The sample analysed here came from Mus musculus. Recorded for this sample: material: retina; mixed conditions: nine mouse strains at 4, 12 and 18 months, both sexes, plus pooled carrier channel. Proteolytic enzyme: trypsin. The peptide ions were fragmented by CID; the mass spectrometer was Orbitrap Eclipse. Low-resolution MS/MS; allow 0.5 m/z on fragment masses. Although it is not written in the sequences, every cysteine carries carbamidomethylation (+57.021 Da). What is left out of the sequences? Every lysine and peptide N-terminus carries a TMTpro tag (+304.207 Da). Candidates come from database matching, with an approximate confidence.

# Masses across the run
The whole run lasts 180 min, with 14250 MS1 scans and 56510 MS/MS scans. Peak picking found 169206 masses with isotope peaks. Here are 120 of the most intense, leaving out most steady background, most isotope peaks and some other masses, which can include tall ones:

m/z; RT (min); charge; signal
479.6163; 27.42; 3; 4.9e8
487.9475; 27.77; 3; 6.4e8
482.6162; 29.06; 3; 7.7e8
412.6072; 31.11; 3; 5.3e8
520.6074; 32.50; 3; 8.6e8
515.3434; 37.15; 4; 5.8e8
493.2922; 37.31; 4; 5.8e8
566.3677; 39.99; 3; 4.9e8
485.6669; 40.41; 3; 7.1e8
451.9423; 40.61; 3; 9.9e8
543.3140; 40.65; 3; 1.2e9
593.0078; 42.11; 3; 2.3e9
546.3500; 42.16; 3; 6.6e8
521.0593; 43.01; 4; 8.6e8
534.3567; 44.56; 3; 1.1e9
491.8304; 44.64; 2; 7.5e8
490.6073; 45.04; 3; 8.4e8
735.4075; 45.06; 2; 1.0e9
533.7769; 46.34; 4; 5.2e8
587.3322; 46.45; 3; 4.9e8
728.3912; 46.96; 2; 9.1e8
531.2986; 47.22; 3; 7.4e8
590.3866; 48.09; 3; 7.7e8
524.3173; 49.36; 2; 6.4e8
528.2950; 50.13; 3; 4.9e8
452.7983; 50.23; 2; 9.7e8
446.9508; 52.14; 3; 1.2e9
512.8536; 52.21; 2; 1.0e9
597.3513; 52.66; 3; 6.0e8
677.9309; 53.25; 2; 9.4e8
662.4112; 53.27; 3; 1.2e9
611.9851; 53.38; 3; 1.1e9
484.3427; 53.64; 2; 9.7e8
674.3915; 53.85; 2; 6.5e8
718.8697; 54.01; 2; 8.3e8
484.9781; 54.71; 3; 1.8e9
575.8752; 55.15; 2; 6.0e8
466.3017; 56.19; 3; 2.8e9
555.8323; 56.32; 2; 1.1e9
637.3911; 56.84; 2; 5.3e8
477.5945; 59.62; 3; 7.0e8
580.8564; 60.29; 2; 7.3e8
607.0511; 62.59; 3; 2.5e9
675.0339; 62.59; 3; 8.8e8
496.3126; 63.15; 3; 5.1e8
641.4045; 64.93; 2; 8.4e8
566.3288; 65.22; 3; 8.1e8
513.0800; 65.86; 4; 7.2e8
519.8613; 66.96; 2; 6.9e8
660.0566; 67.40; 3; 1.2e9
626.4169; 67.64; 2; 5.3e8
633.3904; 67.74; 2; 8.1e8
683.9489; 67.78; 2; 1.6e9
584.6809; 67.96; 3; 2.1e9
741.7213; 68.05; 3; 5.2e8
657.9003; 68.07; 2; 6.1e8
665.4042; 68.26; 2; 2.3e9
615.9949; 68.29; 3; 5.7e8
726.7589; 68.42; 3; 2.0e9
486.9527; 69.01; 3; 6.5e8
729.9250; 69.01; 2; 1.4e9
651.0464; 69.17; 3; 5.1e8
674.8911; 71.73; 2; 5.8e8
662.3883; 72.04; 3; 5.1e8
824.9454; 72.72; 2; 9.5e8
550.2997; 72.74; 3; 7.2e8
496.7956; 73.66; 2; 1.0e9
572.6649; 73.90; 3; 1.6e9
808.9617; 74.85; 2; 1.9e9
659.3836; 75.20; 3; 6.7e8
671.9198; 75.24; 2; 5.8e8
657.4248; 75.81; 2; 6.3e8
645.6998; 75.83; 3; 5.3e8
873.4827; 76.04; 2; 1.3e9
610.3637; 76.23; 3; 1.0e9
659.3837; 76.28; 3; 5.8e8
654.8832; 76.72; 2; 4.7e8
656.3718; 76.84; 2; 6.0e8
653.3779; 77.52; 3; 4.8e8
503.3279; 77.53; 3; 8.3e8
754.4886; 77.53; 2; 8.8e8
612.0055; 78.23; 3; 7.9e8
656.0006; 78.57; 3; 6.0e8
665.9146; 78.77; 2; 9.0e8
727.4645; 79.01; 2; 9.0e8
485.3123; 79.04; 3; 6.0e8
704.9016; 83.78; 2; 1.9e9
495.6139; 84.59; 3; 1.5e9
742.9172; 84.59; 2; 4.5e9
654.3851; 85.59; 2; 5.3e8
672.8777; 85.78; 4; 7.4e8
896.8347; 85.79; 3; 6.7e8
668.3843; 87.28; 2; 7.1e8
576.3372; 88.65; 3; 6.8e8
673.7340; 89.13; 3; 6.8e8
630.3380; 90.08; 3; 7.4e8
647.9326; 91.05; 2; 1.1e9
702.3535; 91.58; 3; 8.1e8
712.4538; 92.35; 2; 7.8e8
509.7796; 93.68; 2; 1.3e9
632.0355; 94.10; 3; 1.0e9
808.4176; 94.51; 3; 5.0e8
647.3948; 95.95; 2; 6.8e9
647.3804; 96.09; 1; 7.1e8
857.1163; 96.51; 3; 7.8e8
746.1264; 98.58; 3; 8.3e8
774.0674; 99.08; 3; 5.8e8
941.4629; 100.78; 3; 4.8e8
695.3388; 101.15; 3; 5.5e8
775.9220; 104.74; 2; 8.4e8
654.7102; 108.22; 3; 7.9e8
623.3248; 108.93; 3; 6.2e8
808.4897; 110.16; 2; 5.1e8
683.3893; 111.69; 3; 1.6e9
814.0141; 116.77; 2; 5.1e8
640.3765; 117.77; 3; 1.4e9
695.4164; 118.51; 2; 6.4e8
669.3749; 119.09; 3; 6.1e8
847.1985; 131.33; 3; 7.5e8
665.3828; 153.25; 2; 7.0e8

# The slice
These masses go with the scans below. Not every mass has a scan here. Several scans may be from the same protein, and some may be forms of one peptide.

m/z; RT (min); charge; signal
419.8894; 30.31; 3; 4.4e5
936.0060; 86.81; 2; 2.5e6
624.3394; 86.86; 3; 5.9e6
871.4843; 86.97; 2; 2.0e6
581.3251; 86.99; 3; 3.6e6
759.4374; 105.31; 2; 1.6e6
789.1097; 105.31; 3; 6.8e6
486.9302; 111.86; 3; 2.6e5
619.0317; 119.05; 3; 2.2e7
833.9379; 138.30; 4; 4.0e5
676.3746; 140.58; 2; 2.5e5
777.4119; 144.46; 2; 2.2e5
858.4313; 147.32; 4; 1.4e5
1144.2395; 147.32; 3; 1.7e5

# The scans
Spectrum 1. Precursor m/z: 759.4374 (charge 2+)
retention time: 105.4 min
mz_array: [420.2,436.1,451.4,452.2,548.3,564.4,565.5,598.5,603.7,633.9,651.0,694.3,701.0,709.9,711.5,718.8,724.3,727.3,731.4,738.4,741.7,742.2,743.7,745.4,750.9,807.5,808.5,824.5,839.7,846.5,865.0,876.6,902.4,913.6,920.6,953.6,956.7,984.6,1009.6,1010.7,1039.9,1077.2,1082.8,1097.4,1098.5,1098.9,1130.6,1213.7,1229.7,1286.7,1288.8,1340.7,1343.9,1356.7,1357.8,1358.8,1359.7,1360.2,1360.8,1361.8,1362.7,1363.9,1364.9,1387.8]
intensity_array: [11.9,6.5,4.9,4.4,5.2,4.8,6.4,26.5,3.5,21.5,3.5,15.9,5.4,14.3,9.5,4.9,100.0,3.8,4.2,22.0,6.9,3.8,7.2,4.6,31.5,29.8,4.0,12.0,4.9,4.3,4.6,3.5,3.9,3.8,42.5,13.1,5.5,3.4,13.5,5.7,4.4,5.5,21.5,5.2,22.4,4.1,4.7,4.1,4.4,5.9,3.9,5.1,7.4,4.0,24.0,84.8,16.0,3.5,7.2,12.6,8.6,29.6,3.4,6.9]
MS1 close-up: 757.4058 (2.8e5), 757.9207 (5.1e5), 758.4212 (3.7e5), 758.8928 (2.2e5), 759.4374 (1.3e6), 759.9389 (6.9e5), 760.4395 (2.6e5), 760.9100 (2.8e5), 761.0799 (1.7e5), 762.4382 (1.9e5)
Peptide call: MEELIPLVNR
Probability: 99%
Source protein: Dynamin-3 (Dnm3, Q8BZ98)
Matched peaks:
- 436.1: b1
- 565.5: b2
- 598.5: y5
- 694.3: b3
- 711.5: y6
- 750.9: prec-H2O++
- 807.5: b4
- 808.5: b4 M+1
- 824.5: y7
- 920.6: b5
- 953.6: y8
- 1082.8: y9
- 1130.6: b7
- 1229.7: b8
- 1343.9: b9

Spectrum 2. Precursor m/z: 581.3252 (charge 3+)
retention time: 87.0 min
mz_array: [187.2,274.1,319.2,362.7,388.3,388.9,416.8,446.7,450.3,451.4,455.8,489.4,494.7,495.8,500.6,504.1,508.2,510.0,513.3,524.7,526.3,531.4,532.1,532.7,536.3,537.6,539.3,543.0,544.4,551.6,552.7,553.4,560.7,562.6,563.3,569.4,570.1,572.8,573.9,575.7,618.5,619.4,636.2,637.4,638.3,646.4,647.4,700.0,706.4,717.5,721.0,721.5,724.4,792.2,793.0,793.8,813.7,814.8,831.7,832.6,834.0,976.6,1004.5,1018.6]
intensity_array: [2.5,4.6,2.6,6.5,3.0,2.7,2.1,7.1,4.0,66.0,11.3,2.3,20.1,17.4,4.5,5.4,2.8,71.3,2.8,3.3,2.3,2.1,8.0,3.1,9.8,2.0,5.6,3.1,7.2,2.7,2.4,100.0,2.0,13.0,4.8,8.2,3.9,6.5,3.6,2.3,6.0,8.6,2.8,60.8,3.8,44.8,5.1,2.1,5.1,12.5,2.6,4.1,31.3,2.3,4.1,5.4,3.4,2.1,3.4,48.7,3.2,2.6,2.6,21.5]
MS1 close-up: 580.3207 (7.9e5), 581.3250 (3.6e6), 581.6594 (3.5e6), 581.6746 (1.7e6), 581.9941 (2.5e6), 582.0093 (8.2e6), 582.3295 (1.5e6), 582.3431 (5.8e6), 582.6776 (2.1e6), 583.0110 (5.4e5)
Peptide call: ALEVDWSGEK
Probability: 99%
Source protein: SUMO-activating enzyme subunit 1 (Sae1, Q9R1T2)
Matched peaks:
- 416.8: b5++
- 451.4: y1
- 455.8: y5++
- 489.4: b2
- 510.0: b6++
- 553.4: b7++
- 562.6: y2-H2O or y7++
- 619.4: y3-H2O
- 637.4: y3
- 638.3: y3 M+1
- 646.4: b9++
- 706.4: y4-H2O
- 717.5: b4
- 724.4: y4
- 832.6: b5
- 1018.6: b6

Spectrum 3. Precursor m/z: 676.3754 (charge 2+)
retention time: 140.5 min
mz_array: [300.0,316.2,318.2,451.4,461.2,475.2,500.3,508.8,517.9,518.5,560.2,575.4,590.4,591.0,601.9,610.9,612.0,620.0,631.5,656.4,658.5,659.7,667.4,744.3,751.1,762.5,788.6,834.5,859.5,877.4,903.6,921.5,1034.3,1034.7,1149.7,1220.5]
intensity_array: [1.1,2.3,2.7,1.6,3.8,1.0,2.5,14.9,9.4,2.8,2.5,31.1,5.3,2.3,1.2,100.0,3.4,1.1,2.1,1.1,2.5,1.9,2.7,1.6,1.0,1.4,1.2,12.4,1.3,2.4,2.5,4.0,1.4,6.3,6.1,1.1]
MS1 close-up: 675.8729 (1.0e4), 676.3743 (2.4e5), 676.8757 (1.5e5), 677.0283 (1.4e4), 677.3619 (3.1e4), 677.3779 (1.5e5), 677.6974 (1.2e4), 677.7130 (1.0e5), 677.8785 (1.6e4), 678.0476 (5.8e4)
Peptide call: GIDPFSLDAL
Probability: 99%
Source protein: T-complex protein 1 subunit zeta (Cct6a, P80317)
Matched peaks:
- 318.2: y3
- 500.3: y5-H2O
- 590.4: b3
- 667.4: prec-H2O++
- 834.5: b5
- 877.4: y8
- 903.6: b6-H2O
- 921.5: b6
- 1034.7: b7
- 1149.7: b8

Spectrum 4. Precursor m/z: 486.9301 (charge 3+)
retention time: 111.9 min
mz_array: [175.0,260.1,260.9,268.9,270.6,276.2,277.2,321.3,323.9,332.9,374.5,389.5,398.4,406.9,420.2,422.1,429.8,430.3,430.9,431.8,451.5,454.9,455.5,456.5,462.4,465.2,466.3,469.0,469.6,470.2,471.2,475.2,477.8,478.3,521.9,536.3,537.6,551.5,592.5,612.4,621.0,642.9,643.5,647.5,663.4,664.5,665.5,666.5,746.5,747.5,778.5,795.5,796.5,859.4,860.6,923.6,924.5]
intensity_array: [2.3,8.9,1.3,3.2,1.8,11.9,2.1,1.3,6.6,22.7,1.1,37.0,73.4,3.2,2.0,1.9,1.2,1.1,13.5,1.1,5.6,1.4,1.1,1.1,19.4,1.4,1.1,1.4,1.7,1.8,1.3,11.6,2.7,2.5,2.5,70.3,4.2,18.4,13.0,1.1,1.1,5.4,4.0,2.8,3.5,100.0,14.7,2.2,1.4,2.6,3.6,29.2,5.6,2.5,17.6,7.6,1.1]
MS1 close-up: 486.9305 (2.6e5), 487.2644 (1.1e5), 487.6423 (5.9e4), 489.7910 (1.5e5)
Peptide call: DMIMQFITR
Probability: 99%
Source protein: Dynamin-3 (Dnm3, Q8BZ98)
Matched peaks:
- 175.0: y1
- 268.9: y4++
- 276.2: y2
- 332.9: y5++
- 389.5: y3 or b4-H2O++
- 398.4: y6++ or b4++
- 420.2: b1
- 462.4: b5++
- 536.3: y4
- 551.5: b2
- 592.5: b7++
- 642.9: b8++
- 664.5: y5 or b3
- 795.5: y6 or b4
- 923.6: b5
- 924.5: b5 M+1

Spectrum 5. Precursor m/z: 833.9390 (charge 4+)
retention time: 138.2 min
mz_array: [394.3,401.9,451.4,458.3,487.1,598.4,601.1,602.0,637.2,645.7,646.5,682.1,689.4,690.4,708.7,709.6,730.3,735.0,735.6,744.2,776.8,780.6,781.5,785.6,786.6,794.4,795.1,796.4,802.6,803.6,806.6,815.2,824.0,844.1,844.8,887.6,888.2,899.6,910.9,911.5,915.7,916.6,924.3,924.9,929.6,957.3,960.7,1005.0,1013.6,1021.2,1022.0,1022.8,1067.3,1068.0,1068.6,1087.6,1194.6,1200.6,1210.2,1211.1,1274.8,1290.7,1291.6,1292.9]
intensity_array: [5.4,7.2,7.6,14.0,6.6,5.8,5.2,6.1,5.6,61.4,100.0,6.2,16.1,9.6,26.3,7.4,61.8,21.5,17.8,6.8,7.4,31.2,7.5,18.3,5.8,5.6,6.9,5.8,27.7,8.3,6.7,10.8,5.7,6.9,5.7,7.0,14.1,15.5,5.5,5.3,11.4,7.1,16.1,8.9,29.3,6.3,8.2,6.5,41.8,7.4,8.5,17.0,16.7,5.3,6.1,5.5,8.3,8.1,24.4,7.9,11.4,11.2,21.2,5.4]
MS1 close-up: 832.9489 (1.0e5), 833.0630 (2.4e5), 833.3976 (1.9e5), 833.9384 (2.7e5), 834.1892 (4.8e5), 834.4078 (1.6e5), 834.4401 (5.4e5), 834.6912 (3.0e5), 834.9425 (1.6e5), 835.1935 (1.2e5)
Peptide call: EALAIIGDINTATVSTPAPPPVDDSWLQH
Probability: 90%
Source protein: Dynamin-3 (Dnm3, Q8BZ98)
Matched peaks:
- 458.3: b6++
- 645.7: y11++
- 689.4: b4
- 708.7: b11++
- 730.3: y13++
- 780.6: y14++
- 785.6: y6 or b5-NH3
- 802.6: b5
- 803.6: b5 M+1
- 815.2: y15-H2O++
- 824.0: y15++
- 844.1: b14++
- 887.6: b15++
- 915.7: b6
- 916.6: b6 M+1
- 924.3: y17++
- 1022.0: b18++
- 1067.3: y20++
- 1087.6: b8
- 1200.6: y23-H2O++ or b9
- 1274.8: b23++
- 1290.7: y11

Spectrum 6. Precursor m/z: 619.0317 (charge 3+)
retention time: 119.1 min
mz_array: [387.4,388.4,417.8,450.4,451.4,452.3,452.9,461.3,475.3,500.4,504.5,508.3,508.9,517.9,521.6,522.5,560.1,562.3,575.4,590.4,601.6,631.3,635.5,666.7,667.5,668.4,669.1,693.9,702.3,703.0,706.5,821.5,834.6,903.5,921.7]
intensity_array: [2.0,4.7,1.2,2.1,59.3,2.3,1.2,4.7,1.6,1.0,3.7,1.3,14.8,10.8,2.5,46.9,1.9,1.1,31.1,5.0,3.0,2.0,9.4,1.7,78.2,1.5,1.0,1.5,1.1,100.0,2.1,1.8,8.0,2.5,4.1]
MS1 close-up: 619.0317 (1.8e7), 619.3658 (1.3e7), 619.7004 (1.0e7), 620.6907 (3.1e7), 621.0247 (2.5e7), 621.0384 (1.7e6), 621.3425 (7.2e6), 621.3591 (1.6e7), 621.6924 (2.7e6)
Peptide call: GIDPFSLDALAK
Probability: 99%
Source protein: T-complex protein 1 subunit zeta (Cct6a, P80317)
Matched peaks:
- 451.4: y1
- 452.3: y1 M+1
- 461.3: b6++
- 504.5: y2-H2O
- 508.9: b7-H2O++
- 517.9: b7++
- 522.5: y2
- 575.4: b8++
- 590.4: b3
- 635.5: y3
- 667.5: b10++
- 703.0: b11++
- 706.5: y4
- 834.6: b5
- 903.5: b6-H2O

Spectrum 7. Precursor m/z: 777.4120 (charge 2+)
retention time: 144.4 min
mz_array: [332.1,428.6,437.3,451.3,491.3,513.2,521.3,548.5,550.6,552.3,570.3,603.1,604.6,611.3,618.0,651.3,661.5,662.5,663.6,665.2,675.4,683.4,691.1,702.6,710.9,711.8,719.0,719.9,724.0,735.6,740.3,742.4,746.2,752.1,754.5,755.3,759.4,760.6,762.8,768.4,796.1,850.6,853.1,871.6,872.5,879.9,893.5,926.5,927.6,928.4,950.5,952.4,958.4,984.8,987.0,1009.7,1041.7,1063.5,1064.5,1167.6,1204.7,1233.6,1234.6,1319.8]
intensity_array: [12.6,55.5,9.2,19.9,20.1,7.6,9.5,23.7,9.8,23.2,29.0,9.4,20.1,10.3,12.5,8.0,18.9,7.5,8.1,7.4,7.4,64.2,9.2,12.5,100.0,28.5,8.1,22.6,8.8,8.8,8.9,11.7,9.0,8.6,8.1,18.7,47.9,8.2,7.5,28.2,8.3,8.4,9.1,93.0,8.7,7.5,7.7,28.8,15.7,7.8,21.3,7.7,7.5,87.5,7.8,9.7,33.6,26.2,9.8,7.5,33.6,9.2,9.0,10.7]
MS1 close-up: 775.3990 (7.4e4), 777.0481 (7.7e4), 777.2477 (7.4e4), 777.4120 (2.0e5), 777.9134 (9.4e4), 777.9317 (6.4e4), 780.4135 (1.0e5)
Peptide call: WLGPILGYDTD
Probability: 99%
Source protein: Methionine synthase (Mtr, A6H5Y3)
Matched peaks:
- 491.3: b1
- 513.2: y4
- 570.3: y5
- 604.6: b2
- 661.5: b3
- 662.5: b3 M+1
- 683.4: y6
- 768.4: prec-H2O++
- 871.6: b5
- 872.5: b5 M+1
- 893.5: y8
- 950.5: y9
- 984.8: b6
- 1041.7: b7
- 1063.5: y10
- 1064.5: y10 M+1
- 1204.7: b8
- 1319.8: b9

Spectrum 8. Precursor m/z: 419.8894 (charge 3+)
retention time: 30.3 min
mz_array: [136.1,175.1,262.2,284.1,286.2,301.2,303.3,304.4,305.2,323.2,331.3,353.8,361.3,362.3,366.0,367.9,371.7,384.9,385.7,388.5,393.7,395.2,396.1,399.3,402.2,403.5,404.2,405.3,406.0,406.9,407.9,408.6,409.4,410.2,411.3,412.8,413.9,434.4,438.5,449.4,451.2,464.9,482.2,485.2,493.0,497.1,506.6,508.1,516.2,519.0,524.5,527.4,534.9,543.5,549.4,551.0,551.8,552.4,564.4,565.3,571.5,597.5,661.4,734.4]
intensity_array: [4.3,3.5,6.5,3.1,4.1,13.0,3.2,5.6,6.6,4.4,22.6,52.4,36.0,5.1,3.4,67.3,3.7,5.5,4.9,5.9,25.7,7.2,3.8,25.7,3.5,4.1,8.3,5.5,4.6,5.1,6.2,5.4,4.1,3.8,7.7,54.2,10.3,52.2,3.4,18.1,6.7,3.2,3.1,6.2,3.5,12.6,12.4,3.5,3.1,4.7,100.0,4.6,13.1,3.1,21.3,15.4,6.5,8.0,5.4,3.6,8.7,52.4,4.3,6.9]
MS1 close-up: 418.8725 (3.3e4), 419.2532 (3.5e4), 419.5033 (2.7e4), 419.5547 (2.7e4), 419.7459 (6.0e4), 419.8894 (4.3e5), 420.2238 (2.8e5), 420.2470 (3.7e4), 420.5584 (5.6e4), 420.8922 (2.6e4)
Peptide call: EYHYVSR
Probability: 99%
Source protein: MAGUK p55 subfamily member 4 (Mpp4, Q6P7F1)
Matched peaks:
- 262.2: y2
- 331.3: y5++
- 361.3: y3
- 362.3: y3 M+1
- 367.9: b3++
- 412.8: y6++
- 434.4: b1
- 449.4: b4++
- 524.5: y4
- 597.5: b2
- 661.4: y5
- 734.4: b3

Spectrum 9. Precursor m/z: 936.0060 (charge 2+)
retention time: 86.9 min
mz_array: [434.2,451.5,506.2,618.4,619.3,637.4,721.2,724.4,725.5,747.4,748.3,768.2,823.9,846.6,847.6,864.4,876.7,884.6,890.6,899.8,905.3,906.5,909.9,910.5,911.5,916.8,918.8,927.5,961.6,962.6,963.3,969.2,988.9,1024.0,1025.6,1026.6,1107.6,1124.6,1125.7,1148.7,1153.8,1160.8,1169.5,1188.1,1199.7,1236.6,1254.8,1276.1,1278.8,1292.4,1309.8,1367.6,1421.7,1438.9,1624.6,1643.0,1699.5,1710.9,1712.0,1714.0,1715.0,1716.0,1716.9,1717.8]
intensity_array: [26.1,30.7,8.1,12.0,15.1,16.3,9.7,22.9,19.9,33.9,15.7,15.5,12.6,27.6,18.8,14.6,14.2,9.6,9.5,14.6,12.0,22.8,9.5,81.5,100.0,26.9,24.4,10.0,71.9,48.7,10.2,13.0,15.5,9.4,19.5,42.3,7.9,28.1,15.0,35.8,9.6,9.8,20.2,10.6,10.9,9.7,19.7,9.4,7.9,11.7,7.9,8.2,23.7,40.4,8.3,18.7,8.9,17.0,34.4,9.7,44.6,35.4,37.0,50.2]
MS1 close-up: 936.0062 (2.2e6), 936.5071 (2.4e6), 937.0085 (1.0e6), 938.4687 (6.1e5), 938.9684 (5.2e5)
Compared with scan 2, the neutral mass is about 129.04 Da heavier. Recurring here: that scan's y1, y3 and y4. Shifted by that mass: scan 2's b2 to 618.4 (b3 here), b4 to 846.6 (b5 here), b5 to 961.6 (b6 here).
Peptide call: EALEVDWSGEK
Probability: 99%
Source protein: SUMO-activating enzyme subunit 1 (Sae1, Q9R1T2)
Matched peaks:
- 434.2: b1
- 451.5: y1
- 618.4: b3
- 619.3: y3-H2O
- 637.4: y3
- 724.4: y4
- 747.4: b4
- 748.3: b4 M+1
- 846.6: b5
- 847.6: b5 M+1
- 910.5: y5
- 961.6: b6
- 962.6: b6 M+1
- 1025.6: y6
- 1107.6: y7-NH3
- 1124.6: y7
- 1125.7: y7 M+1
- 1236.6: y8-NH3

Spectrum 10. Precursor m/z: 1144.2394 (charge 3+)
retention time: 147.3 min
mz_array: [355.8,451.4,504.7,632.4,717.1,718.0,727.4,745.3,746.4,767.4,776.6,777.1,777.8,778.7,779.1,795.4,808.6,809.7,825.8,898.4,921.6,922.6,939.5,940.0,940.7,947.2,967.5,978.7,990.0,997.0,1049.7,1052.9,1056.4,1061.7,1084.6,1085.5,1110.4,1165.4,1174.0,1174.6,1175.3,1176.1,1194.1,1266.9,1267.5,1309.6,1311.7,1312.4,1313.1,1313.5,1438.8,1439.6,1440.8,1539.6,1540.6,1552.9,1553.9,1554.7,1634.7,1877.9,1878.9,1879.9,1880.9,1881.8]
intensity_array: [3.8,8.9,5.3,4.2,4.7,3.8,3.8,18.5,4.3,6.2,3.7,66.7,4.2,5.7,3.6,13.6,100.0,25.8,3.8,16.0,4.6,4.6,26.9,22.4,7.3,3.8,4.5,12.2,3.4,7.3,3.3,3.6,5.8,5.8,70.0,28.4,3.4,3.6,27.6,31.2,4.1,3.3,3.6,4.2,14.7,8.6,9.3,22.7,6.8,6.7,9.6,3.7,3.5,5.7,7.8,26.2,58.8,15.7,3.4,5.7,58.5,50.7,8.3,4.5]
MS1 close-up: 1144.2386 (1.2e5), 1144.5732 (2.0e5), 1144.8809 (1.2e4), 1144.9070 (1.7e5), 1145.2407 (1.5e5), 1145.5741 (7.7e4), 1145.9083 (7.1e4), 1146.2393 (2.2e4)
Peptide call: AMIDYWPQEDPDIPCMDAGLPFLK
Probability: 99%
Source protein: MAGUK p55 subfamily member 4 (Mpp4, Q6P7F1)
Matched peaks:
- 451.4: y1
- 777.1: y11++
- 808.6: y4
- 809.7: y4 M+1
- 898.4: b5
- 921.6: y5
- 939.5: y14++
- 978.7: y6
- 997.0: y15++
- 1049.7: y7
- 1061.7: y16++
- 1084.6: b6
- 1085.5: b6 M+1
- 1174.0: y18++
- 1267.5: y19++
- 1309.6: b8
- 1312.4: b20++
- 1438.8: b9 or y10-NH3
- 1552.9: y11
- 1553.9: b10
- 1554.7: b10 M+1
- 1877.9: y14
- 1878.9: b13
- 1879.9: b13 M+1

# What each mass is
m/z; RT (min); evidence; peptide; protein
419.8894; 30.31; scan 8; EYHYVSR; Mpp4
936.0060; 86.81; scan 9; EALEVDWSGEK; Sae1
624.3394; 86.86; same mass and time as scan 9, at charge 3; EALEVDWSGEK; Sae1
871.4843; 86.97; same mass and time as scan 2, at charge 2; ALEVDWSGEK; Sae1
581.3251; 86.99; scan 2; ALEVDWSGEK; Sae1
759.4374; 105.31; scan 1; MEELIPLVNR; Dnm3
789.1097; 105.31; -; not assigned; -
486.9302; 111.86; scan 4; DMIMQFITR; Dnm3
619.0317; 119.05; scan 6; GIDPFSLDALAK; Cct6a
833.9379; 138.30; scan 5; EALAIIGDINTATVSTPAPPPVDDSWLQH; Dnm3
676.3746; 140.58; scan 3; GIDPFSLDAL; Cct6a
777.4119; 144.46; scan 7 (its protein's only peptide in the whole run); WLGPILGYDTD; Mtr (rests on one peptide)
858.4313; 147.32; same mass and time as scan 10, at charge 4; AMIDYWPQEDPDIPCMDAGLPFLK; Mpp4
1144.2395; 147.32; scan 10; AMIDYWPQEDPDIPCMDAGLPFLK; Mpp4

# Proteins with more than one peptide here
- Scans 1, 4 and 5: 3 peptides of Dynamin-3 (Dnm3, Q8BZ98). These scans cover residues 6-15, 158-166 and 731-759 of its 863 residues.
- Scans 2 and 9: 2 peptides of SUMO-activating enzyme subunit 1 (Sae1, Q9R1T2). These scans cover residues 222-232 of its 350 residues.
- Scans 3 and 6: 2 peptides of T-complex protein 1 subunit zeta (Cct6a, P80317). These scans cover residues 296-307 of its 531 residues.
- Scans 8 and 10: 2 peptides of MAGUK p55 subfamily member 4 (Mpp4, Q6P7F1). These scans cover residues 248-271 and 474-480 of its 635 residues.